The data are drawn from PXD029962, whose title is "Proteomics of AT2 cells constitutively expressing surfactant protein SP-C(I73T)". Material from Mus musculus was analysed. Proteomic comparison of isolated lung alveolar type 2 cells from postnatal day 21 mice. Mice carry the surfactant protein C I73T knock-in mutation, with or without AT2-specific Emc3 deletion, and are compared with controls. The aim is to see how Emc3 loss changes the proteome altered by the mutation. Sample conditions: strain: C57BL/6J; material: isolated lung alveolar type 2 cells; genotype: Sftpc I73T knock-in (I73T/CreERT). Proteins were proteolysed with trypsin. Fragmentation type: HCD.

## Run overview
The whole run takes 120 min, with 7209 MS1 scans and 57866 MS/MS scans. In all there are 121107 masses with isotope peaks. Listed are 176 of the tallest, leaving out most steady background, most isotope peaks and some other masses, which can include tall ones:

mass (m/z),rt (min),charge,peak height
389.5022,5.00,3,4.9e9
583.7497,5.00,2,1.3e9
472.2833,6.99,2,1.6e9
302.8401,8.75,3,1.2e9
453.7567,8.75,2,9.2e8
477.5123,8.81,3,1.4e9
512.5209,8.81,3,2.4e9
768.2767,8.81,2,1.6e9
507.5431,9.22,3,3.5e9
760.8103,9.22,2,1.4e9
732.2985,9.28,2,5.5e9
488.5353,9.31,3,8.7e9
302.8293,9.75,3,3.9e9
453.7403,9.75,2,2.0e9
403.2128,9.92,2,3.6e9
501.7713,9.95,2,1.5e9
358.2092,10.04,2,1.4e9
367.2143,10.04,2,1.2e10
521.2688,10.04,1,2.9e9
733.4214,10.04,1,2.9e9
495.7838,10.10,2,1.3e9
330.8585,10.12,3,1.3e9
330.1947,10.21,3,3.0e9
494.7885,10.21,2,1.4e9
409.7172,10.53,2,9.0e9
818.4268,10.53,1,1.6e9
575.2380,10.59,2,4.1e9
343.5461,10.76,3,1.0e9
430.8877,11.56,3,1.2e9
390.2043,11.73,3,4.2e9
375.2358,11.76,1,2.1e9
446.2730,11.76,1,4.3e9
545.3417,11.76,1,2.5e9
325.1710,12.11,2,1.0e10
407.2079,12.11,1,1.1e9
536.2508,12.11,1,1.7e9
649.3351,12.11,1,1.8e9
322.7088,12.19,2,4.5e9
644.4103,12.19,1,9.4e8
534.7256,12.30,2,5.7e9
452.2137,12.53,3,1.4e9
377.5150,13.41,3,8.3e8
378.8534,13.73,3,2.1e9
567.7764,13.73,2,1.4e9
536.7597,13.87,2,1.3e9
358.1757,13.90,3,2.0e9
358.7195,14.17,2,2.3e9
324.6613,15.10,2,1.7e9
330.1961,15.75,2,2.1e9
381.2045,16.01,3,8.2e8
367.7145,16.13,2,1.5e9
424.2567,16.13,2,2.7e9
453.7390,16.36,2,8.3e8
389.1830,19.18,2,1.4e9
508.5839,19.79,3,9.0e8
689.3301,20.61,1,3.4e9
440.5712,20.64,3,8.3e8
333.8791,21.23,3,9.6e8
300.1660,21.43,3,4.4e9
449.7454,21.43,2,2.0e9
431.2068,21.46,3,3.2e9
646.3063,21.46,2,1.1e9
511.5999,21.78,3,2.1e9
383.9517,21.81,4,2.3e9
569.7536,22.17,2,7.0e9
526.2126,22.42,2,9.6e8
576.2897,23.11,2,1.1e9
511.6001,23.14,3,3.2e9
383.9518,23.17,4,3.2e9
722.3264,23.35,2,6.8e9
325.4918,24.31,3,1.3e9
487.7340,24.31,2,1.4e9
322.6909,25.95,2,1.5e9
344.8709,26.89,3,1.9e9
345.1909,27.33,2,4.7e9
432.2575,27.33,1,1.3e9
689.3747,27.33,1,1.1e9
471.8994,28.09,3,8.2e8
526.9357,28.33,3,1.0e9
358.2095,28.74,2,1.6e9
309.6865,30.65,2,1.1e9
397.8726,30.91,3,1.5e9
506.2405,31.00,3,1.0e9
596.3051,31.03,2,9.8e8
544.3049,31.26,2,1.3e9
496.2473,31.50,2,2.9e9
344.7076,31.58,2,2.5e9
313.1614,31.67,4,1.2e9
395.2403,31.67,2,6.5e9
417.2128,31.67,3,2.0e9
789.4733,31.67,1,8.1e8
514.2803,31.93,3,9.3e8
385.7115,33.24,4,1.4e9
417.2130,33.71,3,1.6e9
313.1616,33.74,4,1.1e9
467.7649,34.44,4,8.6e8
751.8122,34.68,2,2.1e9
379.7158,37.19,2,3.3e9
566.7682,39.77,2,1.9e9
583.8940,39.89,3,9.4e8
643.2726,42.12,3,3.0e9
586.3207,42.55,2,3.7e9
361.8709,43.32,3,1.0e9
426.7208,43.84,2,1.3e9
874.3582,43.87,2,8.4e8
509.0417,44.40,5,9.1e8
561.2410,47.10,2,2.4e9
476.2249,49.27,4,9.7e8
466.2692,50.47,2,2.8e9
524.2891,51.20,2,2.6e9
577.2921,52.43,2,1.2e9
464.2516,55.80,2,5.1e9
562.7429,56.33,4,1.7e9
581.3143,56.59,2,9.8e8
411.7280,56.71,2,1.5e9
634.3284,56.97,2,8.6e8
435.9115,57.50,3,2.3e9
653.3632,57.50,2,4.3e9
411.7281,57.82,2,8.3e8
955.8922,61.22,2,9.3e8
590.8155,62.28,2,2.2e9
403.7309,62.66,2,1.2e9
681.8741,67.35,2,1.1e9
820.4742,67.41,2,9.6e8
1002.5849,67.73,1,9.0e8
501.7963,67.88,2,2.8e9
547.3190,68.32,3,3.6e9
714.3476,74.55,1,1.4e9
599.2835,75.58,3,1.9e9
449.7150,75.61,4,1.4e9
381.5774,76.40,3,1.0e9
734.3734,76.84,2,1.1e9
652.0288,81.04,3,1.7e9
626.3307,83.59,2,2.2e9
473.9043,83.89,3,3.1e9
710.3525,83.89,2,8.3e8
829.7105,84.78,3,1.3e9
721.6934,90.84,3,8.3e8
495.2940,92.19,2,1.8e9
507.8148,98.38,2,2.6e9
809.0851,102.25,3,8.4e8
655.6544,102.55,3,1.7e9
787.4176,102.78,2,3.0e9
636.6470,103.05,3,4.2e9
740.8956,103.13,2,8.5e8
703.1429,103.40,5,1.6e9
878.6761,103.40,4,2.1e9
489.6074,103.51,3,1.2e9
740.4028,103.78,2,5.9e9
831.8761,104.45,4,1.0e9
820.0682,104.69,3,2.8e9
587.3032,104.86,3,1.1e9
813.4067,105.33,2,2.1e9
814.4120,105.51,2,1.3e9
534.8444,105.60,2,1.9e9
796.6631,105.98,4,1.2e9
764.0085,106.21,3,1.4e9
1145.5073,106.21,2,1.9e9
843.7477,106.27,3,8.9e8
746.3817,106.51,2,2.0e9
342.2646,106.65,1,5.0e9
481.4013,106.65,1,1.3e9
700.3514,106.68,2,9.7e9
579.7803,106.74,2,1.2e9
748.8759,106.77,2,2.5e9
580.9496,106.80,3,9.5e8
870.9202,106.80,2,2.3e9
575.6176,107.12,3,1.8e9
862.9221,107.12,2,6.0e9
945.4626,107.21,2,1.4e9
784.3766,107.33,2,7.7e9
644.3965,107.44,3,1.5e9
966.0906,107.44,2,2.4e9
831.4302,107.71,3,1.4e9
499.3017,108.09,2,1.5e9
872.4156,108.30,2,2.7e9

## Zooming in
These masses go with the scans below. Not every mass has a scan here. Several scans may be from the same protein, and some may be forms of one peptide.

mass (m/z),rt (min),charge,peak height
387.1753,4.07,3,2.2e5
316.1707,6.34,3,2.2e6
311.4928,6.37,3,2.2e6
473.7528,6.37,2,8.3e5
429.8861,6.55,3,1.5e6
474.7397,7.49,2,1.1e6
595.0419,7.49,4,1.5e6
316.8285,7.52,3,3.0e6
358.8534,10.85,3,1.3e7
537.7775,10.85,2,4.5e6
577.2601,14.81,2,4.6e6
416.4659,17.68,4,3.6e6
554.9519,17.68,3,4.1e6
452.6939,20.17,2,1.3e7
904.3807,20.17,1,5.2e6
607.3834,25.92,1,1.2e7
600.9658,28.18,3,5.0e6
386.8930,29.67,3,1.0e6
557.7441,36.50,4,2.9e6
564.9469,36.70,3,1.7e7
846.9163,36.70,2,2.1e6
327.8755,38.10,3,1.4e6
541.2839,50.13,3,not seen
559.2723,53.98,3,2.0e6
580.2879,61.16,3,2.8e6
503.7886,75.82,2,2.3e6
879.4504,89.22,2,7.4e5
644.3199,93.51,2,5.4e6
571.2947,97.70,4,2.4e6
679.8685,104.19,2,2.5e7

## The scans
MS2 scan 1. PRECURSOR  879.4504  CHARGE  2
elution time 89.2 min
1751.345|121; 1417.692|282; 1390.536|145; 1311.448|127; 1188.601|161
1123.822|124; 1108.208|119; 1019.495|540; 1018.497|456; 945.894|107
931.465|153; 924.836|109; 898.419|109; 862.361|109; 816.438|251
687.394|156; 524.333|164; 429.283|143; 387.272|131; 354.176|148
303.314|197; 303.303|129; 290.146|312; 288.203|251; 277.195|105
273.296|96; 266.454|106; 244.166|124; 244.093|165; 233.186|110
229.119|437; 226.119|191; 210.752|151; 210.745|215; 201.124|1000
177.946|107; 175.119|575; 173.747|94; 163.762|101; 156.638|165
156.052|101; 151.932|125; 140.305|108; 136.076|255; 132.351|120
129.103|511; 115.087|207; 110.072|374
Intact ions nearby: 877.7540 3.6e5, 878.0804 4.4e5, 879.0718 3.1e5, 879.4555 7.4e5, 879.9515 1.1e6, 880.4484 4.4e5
Putative peptide: DILGGNGISDEYHVIR [almost certain, 99%]
Source protein: Glutaryl-CoA dehydrogenase, mitochondrial (Gcdh, Q60759)
Peak labels:
- 110.072: imm H
- 136.076: imm Y
- 175.119: y1
- 201.124: a2
- 229.119: b2
- 288.203: y2
- 387.272: y3
- 524.333: y4
- 687.394: y5
- 816.438: y6
- 931.465: y7
- 1018.497: y8
- 1019.495: y8+i
- 1188.601: y10

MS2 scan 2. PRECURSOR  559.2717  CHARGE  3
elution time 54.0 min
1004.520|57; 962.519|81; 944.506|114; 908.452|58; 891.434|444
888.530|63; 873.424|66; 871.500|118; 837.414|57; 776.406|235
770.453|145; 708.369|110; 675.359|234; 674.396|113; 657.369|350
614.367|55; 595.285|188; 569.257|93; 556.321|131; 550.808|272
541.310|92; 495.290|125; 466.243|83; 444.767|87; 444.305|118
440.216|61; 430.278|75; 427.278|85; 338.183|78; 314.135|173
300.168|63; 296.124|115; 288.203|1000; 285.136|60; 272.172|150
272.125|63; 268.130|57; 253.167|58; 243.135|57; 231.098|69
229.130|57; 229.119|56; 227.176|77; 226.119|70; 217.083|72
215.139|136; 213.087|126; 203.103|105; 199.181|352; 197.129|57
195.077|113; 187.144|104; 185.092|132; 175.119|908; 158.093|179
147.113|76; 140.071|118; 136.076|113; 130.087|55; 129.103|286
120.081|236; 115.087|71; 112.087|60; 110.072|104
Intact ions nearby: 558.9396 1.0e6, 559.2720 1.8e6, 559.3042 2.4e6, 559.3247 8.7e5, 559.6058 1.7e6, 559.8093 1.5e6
Putative peptide: [-17.0265]-QAKEEAQAEIEQYR [almost certain, 99%]
Source protein: V-type proton ATPase subunit G 1 (Atp6v1g1, Q9CR51)
Peak labels:
- 112.087: imm R-NH3
- 136.076: imm Y
- 158.093: y1-NH3
- 175.119: y1
- 285.136: b5²⁺
- 338.183: y2
- 440.216: b4
- 466.243: y3
- 569.257: b5
- 595.285: y4
- 708.369: y5
- 837.414: y6
- 908.452: y7

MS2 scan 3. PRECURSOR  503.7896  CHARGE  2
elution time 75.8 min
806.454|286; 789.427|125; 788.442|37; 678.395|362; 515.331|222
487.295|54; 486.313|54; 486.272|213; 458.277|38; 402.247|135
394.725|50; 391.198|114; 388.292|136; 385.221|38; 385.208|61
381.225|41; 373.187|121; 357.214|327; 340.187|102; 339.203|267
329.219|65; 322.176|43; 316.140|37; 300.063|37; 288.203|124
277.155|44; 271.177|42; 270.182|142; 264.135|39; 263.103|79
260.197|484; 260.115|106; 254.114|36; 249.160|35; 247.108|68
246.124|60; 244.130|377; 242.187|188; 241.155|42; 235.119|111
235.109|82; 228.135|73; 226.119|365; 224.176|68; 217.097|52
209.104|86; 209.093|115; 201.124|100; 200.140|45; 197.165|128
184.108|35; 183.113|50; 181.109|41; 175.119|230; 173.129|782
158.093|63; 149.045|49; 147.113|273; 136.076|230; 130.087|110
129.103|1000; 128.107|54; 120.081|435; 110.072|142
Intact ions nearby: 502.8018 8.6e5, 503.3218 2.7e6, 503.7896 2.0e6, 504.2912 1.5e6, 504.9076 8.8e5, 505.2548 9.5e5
Putative peptide: SLQYLNLR [almost certain, 99%]
Source protein: Leucine-rich repeat-containing protein 23 (Lrrc23, O35125)
Peak labels:
- 136.076: imm Y
- 158.093: y1-NH3
- 173.129: a2
- 175.119: y1
- 183.113: b2-H2O
- 201.124: b2
- 271.177: y2-NH3
- 288.203: y2
- 385.221: y3-NH3
- 391.198: internal-YLN
- 402.247: y3
- 515.331: y4
- 678.395: y5
- 789.427: y6-NH3
- 806.454: y6

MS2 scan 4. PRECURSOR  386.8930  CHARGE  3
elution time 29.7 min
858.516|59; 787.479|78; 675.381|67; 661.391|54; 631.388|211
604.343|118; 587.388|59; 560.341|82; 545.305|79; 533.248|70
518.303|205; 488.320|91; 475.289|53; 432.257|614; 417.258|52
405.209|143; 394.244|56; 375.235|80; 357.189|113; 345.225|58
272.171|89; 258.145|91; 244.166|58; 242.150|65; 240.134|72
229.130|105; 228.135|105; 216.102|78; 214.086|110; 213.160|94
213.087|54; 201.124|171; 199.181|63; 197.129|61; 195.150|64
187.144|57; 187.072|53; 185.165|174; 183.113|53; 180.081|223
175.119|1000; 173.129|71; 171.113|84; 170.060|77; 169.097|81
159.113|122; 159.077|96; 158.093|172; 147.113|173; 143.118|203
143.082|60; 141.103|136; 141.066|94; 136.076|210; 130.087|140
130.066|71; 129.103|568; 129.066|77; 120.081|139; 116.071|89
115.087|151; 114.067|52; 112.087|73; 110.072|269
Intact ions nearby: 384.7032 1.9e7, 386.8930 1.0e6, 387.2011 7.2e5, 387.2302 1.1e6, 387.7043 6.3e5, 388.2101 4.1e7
Putative peptide: NSVAGVLTNKR [almost certain, 99%]
Source protein: Zinc finger C2HC domain-containing protein 1A (Zc2hc1a, Q8BJH1)
Peak labels:
- 112.087: imm R-NH3
- 158.093: y1-NH3
- 175.119: y1
- 228.135: internal-VAG
- 240.134: internal-SVA-H2O
- 258.145: internal-SVA
- 394.244: y7²⁺
- 417.258: y3
- 518.303: y4
- 631.388: y5
- 787.479: y7
- 858.516: y8

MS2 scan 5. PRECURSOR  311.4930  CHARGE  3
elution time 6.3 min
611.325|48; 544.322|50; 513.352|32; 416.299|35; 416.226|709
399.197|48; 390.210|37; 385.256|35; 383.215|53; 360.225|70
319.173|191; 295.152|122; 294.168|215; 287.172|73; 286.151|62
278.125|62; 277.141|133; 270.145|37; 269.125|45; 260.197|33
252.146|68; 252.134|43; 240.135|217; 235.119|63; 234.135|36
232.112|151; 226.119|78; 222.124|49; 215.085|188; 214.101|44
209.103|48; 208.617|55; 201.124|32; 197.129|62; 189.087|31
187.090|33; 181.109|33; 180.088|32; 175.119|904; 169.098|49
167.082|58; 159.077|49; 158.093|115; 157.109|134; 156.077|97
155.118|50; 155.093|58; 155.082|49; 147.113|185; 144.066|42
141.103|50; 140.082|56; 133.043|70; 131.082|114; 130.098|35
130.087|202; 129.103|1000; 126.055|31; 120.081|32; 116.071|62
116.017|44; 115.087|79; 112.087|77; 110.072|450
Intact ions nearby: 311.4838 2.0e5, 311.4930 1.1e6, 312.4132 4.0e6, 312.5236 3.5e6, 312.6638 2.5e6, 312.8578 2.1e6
Putative peptide: C[+57.0215]VEKPGSR [almost certain, 99%]
Source protein: Mitochondrial import inner membrane translocase subunit Tim8 B (Timm8b, P62077)
Peak labels:
- 112.087: imm R-NH3
- 133.043: a1
- 157.109: y1-H2O
- 158.093: y1-NH3
- 175.119: y1
- 208.617: y4²⁺
- 232.112: a2
- 319.173: y3
- 399.197: y4-NH3
- 416.226: y4
- 544.322: y5

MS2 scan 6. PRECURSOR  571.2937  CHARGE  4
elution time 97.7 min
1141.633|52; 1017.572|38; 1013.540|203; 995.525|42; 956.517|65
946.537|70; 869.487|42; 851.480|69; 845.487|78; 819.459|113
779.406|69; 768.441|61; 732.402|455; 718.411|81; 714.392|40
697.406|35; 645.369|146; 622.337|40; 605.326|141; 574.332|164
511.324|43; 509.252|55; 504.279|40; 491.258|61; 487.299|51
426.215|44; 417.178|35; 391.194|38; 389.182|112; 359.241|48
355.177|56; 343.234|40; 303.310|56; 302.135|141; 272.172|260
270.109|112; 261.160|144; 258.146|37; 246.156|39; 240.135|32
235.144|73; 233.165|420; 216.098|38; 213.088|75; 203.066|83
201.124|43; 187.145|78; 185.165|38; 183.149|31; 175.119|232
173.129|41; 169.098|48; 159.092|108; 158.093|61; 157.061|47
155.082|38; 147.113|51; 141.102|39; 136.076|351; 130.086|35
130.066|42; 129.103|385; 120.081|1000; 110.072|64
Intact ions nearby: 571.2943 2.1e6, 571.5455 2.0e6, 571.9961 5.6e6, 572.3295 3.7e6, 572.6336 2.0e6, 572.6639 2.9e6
Putative peptide: FLSDVYPDGFKGHTLTLSER [almost certain, 99%]
Source protein: Propionyl-CoA carboxylase alpha chain, mitochondrial (Pcca, Q91ZA3)
Peak labels:
- 110.072: imm H
- 120.081: imm F
- 136.076: imm Y
- 158.093: y1-NH3
- 173.129: internal-LS-CO
- 175.119: y1
- 201.124: internal-LS
- 203.066: internal-SD
- 213.088: internal-PD
- 233.165: a2
- 261.160: b2
- 270.109: internal-PDG
- 302.135: internal-SDV
- 391.194: y3
- 417.178: internal-PDGF
- 504.279: y4
- 605.326: y5
- 718.411: y6
- 779.406: y14²⁺
- 819.459: y7
- 956.517: y8
- 995.525: y9-H2O
- 1013.540: y9
- 1141.633: y10

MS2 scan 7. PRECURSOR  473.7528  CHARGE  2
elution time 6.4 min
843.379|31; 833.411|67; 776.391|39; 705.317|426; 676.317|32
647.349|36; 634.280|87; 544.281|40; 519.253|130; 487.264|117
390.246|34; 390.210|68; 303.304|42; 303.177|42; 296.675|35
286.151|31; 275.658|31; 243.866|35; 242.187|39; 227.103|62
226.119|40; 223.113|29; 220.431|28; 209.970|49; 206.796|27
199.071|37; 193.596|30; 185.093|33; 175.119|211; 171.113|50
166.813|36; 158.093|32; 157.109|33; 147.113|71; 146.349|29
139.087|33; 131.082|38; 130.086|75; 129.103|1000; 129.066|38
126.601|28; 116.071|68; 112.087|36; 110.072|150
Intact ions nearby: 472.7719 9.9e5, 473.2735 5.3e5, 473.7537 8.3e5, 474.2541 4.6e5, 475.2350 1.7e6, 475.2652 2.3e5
Putative peptide: IKADESQR [almost certain, 99%]
Source protein: Kinectin (Ktn1, Q61595)
Peak labels:
- 112.087: imm R-NH3
- 157.109: y1-H2O
- 158.093: y1-NH3
- 175.119: y1
- 242.187: b2
- 286.151: y2-NH3
- 303.177: y2
- 390.210: y3
- 519.253: y4
- 634.280: y5
- 705.317: y6
- 833.411: y7

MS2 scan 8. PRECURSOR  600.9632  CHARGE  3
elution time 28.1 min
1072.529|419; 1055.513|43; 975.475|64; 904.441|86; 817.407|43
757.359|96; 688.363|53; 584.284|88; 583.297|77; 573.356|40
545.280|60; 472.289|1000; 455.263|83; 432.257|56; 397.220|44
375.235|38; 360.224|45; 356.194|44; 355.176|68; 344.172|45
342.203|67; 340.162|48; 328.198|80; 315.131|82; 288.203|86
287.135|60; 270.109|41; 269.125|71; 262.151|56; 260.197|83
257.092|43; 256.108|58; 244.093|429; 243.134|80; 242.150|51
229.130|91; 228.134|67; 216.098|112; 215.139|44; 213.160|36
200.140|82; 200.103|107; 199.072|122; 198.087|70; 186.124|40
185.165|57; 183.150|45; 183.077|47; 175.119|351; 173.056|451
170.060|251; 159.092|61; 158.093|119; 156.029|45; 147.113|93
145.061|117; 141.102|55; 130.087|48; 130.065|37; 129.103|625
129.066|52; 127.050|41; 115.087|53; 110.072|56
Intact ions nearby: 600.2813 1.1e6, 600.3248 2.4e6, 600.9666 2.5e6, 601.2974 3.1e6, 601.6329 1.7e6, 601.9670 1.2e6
Putative peptide: DGAAQSAKPASETDPLSR [almost certain, 99%]
Source protein: E3 ubiquitin-protein ligase RNF114 (Rnf114, Q9ET26)
Peak labels:
- 129.066: internal-GA
- 145.061: a2
- 158.093: y1-NH3
- 173.056: b2
- 175.119: y1
- 200.103: internal-AQ
- 200.140: internal-AK
- 216.098: a3
- 228.134: y4-NH3²⁺
- 244.093: b3
- 262.151: y2
- 287.135: a4
- 315.131: b4
- 375.235: y3
- 455.263: y4-NH3
- 472.289: y4
- 688.363: y6
- 817.407: y7
- 904.441: y8
- 975.475: y9
- 1072.529: y10

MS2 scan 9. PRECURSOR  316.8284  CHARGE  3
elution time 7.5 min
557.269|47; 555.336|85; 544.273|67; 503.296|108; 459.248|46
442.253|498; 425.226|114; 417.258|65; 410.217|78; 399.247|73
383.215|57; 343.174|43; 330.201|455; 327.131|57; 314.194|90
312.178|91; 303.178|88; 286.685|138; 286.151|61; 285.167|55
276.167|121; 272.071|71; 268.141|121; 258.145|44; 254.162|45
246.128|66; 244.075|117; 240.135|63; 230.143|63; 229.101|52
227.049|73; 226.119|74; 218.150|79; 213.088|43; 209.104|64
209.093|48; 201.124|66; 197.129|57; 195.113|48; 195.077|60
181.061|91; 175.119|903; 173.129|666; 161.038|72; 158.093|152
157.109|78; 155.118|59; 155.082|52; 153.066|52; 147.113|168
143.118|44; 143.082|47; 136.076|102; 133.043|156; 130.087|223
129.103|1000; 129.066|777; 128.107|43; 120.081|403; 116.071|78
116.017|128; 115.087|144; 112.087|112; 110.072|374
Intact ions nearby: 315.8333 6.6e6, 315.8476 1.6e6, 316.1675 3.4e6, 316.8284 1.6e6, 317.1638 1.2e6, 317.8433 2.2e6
Putative peptide: EC[+57.0215]SIQRR [almost certain, 98%]
Source protein: Propionyl-CoA carboxylase alpha chain, mitochondrial (Pcca, Q91ZA3)
Peak labels:
- 112.087: imm R-NH3
- 133.043: imm C(cam)
- 157.109: y1-H2O
- 158.093: y1-NH3
- 175.119: y1
- 230.143: y3²⁺
- 272.071: b2-H2O
- 286.685: y4²⁺
- 314.194: y2-NH3
- 330.201: y5²⁺
- 410.217: y6²⁺
- 442.253: y3-NH3
- 555.336: y4-NH3

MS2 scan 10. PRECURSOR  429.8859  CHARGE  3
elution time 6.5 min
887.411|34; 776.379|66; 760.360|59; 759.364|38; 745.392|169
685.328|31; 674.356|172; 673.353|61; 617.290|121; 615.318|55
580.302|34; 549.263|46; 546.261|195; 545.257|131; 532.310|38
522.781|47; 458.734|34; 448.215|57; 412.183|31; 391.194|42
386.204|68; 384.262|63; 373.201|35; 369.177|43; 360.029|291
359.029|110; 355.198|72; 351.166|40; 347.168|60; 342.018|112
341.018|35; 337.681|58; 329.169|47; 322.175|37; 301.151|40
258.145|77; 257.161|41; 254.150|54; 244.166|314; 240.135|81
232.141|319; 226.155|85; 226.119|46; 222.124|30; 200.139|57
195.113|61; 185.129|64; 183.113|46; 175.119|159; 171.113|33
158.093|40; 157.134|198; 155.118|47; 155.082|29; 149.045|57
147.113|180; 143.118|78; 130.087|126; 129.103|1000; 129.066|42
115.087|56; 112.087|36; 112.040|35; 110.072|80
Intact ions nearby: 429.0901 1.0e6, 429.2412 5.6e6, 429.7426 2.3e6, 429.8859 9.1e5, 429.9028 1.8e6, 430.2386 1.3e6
Putative peptide: [+42.0106]-SNKRPNTTDGR [highly likely, 90%]
Source protein: DDB1- and CUL4-associated factor 8 (Dcaf8, Q8N7N5)
Peak labels:
- 112.087: imm R-NH3
- 158.093: y1-NH3
- 175.119: y1
- 232.141: y2
- 347.168: y3
- 448.215: y4
- 458.734: y8²⁺
- 522.781: y9²⁺
- 549.263: y5
- 760.360: y7

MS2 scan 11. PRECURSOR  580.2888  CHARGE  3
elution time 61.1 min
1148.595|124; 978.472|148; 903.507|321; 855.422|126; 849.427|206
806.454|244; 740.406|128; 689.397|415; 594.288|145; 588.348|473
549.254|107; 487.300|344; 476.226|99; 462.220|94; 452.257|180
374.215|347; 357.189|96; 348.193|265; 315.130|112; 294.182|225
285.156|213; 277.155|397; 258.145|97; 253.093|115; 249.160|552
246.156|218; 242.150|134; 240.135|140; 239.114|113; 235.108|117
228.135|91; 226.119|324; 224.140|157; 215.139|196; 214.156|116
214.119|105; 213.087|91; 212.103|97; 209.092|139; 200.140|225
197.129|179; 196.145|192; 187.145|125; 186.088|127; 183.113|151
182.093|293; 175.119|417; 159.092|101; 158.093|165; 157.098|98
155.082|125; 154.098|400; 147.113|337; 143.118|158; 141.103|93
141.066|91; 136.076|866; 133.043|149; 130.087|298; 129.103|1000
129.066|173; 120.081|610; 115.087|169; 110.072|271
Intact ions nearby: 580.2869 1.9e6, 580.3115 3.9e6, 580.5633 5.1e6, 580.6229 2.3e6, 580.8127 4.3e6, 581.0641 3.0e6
Putative peptide: LYAVNAEEC[+57.0215]TTLQAR [almost certain, 99%]
Source protein: Enoyl-CoA delta isomerase 2 (Eci2, Q9WUR2)
Peak labels:
- 133.043: imm C(cam)
- 136.076: imm Y
- 158.093: y1-NH3
- 175.119: y1
- 246.156: y2
- 249.160: a2
- 277.155: b2
- 285.156: internal-AVN
- 315.130: internal-NAE
- 348.193: b3
- 357.189: y3-NH3
- 374.215: y3
- 487.300: y4
- 588.348: y5
- 689.397: y6
- 849.427: y7
- 978.472: y8

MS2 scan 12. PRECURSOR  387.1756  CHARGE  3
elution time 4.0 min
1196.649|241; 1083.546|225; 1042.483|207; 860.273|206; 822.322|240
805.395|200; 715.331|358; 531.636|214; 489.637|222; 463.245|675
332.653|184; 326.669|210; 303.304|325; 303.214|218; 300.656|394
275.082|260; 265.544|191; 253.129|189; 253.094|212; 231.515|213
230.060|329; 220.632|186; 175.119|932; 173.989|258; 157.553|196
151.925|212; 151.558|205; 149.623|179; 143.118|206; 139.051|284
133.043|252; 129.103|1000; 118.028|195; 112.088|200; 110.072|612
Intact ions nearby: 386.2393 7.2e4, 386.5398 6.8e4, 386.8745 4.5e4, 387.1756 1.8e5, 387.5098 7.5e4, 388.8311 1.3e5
Putative peptide: C[+57.0215]NAVDHC[+57.0215]KR [almost certain, 99%]
Source protein: Prosaposin (Psap, Q61207)
Peak labels:
- 110.072: imm H
- 112.088: imm R-NH3
- 133.043: a1
- 175.119: y1
- 275.082: b2
- 300.656: y4²⁺
- 303.214: y2
- 463.245: y3
- 715.331: y5

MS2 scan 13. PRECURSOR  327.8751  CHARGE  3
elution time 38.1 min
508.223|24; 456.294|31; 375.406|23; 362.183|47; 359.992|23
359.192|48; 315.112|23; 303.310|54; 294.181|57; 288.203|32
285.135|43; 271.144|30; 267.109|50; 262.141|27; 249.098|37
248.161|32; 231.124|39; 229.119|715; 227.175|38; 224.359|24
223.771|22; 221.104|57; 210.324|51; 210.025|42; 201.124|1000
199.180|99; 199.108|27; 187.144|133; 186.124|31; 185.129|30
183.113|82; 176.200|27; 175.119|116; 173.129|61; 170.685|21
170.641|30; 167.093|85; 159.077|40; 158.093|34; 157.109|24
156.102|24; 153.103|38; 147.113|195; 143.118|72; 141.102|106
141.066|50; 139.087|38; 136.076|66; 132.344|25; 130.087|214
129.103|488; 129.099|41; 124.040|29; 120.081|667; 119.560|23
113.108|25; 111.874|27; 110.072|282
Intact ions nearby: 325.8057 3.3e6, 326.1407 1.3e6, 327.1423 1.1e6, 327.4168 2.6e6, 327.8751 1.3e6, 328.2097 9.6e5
Putative peptide: no confident match

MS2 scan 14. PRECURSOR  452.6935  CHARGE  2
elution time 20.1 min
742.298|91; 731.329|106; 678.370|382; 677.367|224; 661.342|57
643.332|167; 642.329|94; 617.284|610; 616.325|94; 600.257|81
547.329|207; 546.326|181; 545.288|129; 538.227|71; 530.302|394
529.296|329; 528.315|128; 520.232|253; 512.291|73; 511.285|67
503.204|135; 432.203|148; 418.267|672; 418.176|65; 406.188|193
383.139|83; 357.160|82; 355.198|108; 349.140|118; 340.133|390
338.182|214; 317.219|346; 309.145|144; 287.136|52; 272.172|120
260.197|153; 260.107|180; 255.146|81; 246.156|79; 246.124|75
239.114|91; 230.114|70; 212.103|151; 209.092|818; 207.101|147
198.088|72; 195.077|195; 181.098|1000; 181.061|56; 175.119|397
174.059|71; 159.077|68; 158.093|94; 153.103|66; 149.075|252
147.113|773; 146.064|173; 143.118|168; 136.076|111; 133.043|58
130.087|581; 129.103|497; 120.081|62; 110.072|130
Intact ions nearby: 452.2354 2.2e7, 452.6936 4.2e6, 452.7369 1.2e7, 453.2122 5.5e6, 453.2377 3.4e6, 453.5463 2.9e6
Putative peptide: [+42.0106]-MNPNC[+57.0215]AR [almost certain, 99%]
Source protein: LIM and SH3 domain protein 1 (Lasp1, Q61792)
Peak labels:
- 133.043: imm C(cam)
- 146.064: a1
- 158.093: y1-NH3
- 174.059: b1
- 175.119: y1
- 246.156: y2
- 260.107: a2
- 309.145: y5²⁺
- 357.160: a3
- 406.188: y3
- 503.204: y4-NH3
- 520.232: y4
- 600.257: y5-NH3
- 617.284: y5
- 731.329: y6
Likely co-fragmented peptide: EPMQTGIK (2+, m/z 452.24): y1 147.113, y2 260.197, y3 317.219, y4 418.267, y5 546.326, y6 677.367

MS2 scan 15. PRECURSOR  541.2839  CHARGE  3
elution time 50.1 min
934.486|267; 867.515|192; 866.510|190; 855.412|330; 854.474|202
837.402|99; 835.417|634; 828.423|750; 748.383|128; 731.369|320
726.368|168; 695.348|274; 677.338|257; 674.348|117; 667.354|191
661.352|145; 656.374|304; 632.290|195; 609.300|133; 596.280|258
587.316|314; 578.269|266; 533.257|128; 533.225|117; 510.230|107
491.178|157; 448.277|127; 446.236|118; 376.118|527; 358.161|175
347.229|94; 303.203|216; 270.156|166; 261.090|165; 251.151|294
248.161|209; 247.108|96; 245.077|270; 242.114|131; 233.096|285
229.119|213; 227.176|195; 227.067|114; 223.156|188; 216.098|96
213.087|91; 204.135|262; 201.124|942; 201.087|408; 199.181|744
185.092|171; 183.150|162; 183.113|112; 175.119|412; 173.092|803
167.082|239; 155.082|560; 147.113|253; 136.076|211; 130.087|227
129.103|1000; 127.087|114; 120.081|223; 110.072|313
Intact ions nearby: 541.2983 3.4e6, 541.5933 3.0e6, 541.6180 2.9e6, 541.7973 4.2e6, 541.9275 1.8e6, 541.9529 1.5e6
Putative peptide: HLGGSGSVVPGSPSLDR [almost certain, 99%]
Source protein: Tensin-1 (Tns1, E9Q0S6)
Peak labels:
- 110.072: imm H
- 175.119: y1
- 223.156: a2
- 242.114: internal-PGS
- 251.151: b2
- 446.236: b10²⁺
- 578.269: b7-H2O
- 587.316: y5
- 596.280: b7
- 667.354: a8
- 674.348: y6
- 677.338: b8-H2O
- 695.348: b8
- 731.369: y7
- 828.423: y8
Likely co-fragmented peptide: LLEYDTVTK (2+, m/z 541.30): y1 147.113, b2 227.176, y2 248.161, y3 347.229, y4 448.277, y6 726.368, y7 855.412

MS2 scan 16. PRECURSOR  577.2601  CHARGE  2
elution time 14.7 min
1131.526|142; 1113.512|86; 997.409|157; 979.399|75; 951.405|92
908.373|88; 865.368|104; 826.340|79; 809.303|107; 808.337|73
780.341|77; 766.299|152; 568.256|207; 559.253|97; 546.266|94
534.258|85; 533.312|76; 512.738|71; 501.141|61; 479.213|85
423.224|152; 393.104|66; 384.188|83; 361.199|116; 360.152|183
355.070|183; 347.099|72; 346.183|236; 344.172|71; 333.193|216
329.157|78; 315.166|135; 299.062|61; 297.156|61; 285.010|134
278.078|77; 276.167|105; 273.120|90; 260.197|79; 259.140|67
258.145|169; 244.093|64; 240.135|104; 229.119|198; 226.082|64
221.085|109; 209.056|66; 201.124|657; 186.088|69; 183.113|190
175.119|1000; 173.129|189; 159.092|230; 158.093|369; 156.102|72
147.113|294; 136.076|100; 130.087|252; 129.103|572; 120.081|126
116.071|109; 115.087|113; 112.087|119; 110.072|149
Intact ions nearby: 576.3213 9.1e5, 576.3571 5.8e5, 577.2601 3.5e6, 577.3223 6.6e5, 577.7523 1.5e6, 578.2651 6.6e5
Putative peptide: EVVEEAENGR plus a sodium ion in place of a proton (+21.982 Da), site not determined [highly likely, 90%]
Source protein: Prothymosin alpha (Ptma, P26350)
Peak labels:
- 112.087: imm R-NH3
- 158.093: y1-NH3
- 175.119: y1
- 201.124: a2
- 229.119: b2
- 329.157: y3-NH3
- 346.183: y3
- 479.213: b4
- 512.738: y9²⁺
- 546.266: y5
- 568.256: precursor-H2O²⁺
- 780.341: a7
- 808.337: b7
- 809.303: y7-NH3
- 908.373: y8-NH3
- 951.405: a9
- 979.399: b9

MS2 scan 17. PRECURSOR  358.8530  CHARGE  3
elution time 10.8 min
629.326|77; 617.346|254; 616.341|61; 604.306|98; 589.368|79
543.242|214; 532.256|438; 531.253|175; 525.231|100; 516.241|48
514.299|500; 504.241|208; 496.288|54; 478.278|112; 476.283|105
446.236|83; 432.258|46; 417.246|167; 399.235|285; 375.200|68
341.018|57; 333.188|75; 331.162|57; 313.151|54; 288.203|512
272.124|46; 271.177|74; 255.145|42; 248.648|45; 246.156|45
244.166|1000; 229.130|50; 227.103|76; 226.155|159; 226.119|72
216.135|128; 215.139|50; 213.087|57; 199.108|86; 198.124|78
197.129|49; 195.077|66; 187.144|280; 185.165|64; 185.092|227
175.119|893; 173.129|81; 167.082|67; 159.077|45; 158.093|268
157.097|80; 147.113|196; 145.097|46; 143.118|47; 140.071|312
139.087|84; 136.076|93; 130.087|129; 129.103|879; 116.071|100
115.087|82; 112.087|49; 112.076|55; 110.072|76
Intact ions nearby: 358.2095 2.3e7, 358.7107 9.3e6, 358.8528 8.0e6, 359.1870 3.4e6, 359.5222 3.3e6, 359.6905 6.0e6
Putative peptide: ETSKDPELR [almost certain, 99%]
Source protein: Sepiapterin reductase (Spr, Q64105)
Peak labels:
- 112.087: imm R-NH3
- 158.093: y1-NH3
- 175.119: y1
- 213.087: b2-H2O
- 248.648: y4-H2O²⁺
- 271.177: y2-NH3
- 272.124: b5-H2O²⁺
- 288.203: y2
- 313.151: internal-SKD-H2O
- 331.162: internal-SKD
- 399.235: y3-H2O
- 417.246: y3
- 496.288: y4-H2O
- 514.299: y4
- 543.242: b5-H2O
- 629.326: y5

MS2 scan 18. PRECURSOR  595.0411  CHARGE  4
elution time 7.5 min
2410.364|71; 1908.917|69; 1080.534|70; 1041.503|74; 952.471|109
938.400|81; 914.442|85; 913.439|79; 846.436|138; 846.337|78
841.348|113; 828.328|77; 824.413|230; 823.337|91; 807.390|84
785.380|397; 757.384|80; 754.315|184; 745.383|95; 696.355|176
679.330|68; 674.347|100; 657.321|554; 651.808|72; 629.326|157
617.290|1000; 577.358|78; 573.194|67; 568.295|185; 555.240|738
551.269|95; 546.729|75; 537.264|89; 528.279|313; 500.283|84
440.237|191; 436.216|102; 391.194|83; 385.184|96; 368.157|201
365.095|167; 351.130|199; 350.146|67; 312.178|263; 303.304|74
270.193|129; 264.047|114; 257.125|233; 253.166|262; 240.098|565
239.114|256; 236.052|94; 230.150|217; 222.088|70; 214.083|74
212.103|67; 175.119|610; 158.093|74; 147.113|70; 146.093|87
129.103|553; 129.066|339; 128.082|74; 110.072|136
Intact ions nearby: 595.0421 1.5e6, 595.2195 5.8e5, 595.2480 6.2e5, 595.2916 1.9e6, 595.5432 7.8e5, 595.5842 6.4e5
Putative peptide: LREEEQQQQQQQQQQQHR [almost certain, 99%]
Source protein: Inner nuclear membrane protein Man1 (Lemd3, Q9WU40)
Peak labels:
- 110.072: imm H
- 158.093: y1-NH3
- 175.119: y1
- 253.166: b2-NH3
- 257.125: internal-QQ
- 270.193: b2
- 312.178: y2
- 385.184: internal-QQQ
- 440.237: y3
- 500.283: a4
- 528.279: b4
- 551.269: y4-NH3
- 568.295: y4
- 617.290: y14³⁺
- 629.326: a5
- 657.321: b5
- 679.330: y5-NH3
- 696.355: y5
- 757.384: a6
- 785.380: b6
- 807.390: y6-NH3
- 824.413: y6
- 913.439: b7
- 914.442: b7+i
- 952.471: y7
- 1041.503: b8
- 1080.534: y8

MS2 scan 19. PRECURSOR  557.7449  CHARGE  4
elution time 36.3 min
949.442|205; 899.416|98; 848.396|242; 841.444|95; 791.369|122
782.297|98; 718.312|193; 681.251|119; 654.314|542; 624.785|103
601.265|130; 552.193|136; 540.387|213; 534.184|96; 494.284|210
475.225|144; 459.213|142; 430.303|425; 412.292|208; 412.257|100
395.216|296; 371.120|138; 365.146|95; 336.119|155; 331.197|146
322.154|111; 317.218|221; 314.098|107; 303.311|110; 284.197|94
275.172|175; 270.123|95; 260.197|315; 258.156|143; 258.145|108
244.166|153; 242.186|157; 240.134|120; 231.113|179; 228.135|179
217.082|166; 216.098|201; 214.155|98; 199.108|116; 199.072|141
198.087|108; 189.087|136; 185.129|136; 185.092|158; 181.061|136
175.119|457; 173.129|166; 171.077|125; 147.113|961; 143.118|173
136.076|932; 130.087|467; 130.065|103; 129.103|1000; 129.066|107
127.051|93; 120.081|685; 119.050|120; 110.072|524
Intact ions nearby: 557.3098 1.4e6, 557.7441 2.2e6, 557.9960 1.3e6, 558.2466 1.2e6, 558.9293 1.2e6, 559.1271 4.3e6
Putative peptide: YGDSEFTVQSTTGHC[+57.0215]VHM[+15.9949]R [highly likely, 90%]
Source protein: Heterogeneous nuclear ribonucleoprotein F (Hnrnpf, Q9Z2X1)
Peak labels:
- 110.072: imm H
- 120.081: imm F
- 136.076: imm Y
- 175.119: y1
- 258.156: y2-CH4SO
- 322.154: y2
- 336.119: b3
- 395.216: y3-CH4SO
- 459.213: y3
- 494.284: y4-CH4SO
- 534.184: b5-H2O
- 552.193: b5
- 601.265: y10²⁺
- 654.314: y5-CH4SO
- 681.251: b6-H2O
- 718.312: y5
- 782.297: b7-H2O
- 791.369: y6-CH4SO
- 848.396: y7-CH4SO
- 949.442: y8-CH4SO

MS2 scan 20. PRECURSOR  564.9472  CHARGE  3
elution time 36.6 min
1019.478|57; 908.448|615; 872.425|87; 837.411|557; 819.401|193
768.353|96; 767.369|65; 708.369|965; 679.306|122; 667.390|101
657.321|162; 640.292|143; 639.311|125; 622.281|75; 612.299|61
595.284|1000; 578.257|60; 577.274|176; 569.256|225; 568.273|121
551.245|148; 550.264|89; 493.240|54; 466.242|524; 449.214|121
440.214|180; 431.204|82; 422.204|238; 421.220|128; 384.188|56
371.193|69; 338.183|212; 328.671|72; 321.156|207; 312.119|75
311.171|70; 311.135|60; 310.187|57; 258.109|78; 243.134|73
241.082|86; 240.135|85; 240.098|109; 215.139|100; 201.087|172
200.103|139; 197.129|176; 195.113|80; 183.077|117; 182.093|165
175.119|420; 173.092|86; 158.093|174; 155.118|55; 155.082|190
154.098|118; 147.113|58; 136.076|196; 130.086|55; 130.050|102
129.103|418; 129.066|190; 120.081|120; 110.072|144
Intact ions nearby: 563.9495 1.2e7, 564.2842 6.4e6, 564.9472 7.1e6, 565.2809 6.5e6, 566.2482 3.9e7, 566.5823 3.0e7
Compared with scan 2, the neutral mass is about 17.03 Da heavier. Shared peaks include that scan's y1, y2, y3, y4, y5, y6 and y7.
Putative peptide: QAKEEAQAEIEQYR [almost certain, 99%]
Source protein: V-type proton ATPase subunit G 1 (Atp6v1g1, Q9CR51)
Peak labels:
- 136.076: imm Y
- 158.093: y1-NH3
- 173.092: internal-EA-CO
- 175.119: y1
- 182.093: b2-H2O
- 183.077: b2-NH3
- 200.103: b2
- 201.087: internal-EA
- 215.139: internal-EI-CO
- 240.098: internal-EQ-H2O
- 243.134: internal-EI
- 258.109: internal-EQ
- 310.187: b3-H2O
- 311.171: b3-NH3
- 321.156: y2-NH3
- 338.183: y2
- 371.193: internal-IEQ
- 384.188: b7-H2O²⁺
- 440.214: b4-NH3
- 449.214: y3-NH3
- 466.242: y3
- 568.273: b5-H2O
- 569.256: b5-NH3
- 577.274: y4-H2O
- 578.257: y4-NH3
- 595.284: y4
- 639.311: b6-H2O
- 640.292: b6-NH3
- 657.321: b6
- 708.369: y5
- 767.369: b7-H2O
- 768.353: b7-NH3
- 819.401: y6-H2O
- 837.411: y6
- 908.448: y7
- 1019.478: y8-NH3

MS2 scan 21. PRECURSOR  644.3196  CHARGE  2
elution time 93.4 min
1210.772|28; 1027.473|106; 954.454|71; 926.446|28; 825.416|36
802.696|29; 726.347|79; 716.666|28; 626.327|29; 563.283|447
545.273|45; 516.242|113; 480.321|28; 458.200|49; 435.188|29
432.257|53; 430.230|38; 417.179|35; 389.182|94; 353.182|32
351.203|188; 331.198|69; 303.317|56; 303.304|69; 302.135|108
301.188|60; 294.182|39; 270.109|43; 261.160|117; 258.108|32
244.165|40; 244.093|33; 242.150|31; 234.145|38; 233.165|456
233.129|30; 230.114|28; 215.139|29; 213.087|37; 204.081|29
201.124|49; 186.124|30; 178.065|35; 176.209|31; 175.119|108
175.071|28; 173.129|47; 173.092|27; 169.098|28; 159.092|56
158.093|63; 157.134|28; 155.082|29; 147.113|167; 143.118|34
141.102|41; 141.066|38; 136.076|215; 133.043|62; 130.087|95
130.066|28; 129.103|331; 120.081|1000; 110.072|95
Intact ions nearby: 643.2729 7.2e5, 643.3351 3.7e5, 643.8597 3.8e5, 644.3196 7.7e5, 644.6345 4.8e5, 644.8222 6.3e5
Putative peptide: FLSDVYPDGFK [almost certain, 99%]
Source protein: Propionyl-CoA carboxylase alpha chain, mitochondrial (Pcca, Q91ZA3)
Peak labels:
- 120.081: imm F
- 129.103: y1-H2O
- 130.087: y1-NH3
- 136.076: imm Y
- 147.113: y1
- 173.129: internal-LS-CO
- 201.124: internal-LS
- 213.087: internal-PD
- 233.165: a2
- 261.160: b2
- 270.109: internal-PDG
- 294.182: y2
- 302.135: internal-SDV
- 351.203: y3
- 417.179: internal-PDGF
- 545.273: y5-H2O
- 563.283: y5
- 726.347: y6
- 825.416: y7
- 1027.473: y9

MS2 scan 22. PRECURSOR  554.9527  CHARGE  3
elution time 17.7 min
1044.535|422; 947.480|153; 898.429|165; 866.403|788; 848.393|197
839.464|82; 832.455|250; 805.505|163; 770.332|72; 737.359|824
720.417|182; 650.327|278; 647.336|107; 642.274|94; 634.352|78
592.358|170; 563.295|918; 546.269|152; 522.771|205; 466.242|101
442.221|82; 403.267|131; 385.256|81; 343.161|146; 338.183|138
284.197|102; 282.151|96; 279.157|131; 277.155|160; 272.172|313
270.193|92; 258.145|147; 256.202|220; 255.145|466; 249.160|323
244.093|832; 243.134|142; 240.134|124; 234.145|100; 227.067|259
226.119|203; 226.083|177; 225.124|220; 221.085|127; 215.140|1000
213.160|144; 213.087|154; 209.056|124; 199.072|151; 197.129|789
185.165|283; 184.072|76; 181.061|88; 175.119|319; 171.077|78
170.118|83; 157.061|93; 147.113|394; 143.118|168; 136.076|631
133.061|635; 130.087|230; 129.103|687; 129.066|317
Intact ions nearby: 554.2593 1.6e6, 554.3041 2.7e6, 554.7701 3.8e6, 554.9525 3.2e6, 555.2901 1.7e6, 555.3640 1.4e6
Putative peptide: DQVIYPDGKEDQKK [almost certain, 99%]
Source protein: ATP-binding cassette sub-family D member 3 (Abcd3, P55096)
Peak labels:
- 129.103: y1-H2O
- 130.087: y1-NH3
- 136.076: imm Y
- 147.113: y1
- 226.083: b2-H2O
- 227.067: b2-NH3
- 244.093: b2
- 343.161: b3
- 385.256: y3-H2O
- 403.267: y3
- 522.771: y9²⁺
- 642.274: internal-PDGKED
- 647.336: y5
- 832.455: y7
- 947.480: y8
- 1044.535: y9

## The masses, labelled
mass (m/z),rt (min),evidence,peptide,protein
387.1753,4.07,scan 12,C[+57.0215]NAVDHC[+57.0215]KR,Psap
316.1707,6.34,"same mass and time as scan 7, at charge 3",IKADESQR,Ktn1
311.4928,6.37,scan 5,C[+57.0215]VEKPGSR,Timm8b
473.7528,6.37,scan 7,IKADESQR,Ktn1
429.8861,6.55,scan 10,[+42.0106]-SNKRPNTTDGR,Dcaf8
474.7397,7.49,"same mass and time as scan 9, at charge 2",EC[+57.0215]SIQRR,Pcca
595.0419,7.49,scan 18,LREEEQQQQQQQQQQQHR,Lemd3
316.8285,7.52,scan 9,EC[+57.0215]SIQRR,Pcca
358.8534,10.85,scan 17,ETSKDPELR,Spr
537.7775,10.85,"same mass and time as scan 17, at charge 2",ETSKDPELR,Spr
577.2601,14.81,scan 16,"EVVEEAENGR plus a sodium ion in place of a proton (+21.982 Da), site not determined",Ptma
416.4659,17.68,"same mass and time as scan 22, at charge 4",DQVIYPDGKEDQKK,Abcd3
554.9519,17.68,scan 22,DQVIYPDGKEDQKK,Abcd3
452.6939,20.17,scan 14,[+42.0106]-MNPNC[+57.0215]AR,Lasp1
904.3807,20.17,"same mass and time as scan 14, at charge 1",[+42.0106]-MNPNC[+57.0215]AR,Lasp1
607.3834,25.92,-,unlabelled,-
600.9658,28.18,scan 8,DGAAQSAKPASETDPLSR,Rnf114
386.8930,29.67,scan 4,NSVAGVLTNKR,Zc2hc1a
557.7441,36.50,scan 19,YGDSEFTVQSTTGHC[+57.0215]VHM[+15.9949]R,Hnrnpf
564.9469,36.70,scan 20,QAKEEAQAEIEQYR,Atp6v1g1
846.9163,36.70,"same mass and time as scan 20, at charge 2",QAKEEAQAEIEQYR,Atp6v1g1
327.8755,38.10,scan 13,unlabelled,-
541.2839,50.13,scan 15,HLGGSGSVVPGSPSLDR,Tns1
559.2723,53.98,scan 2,[-17.0265]-QAKEEAQAEIEQYR,Atp6v1g1
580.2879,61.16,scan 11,LYAVNAEEC[+57.0215]TTLQAR,Eci2
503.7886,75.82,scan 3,SLQYLNLR,Lrrc23
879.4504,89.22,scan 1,DILGGNGISDEYHVIR,Gcdh
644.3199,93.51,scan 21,FLSDVYPDGFK,Pcca
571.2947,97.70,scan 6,FLSDVYPDGFKGHTLTLSER,Pcca
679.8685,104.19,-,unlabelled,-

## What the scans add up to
- Scans 6, 9 and 21: 3 peptides of Propionyl-CoA carboxylase alpha chain, mitochondrial (Pcca, Q91ZA3). These scans cover residues 285-291 and 499-518 of its 724 residues.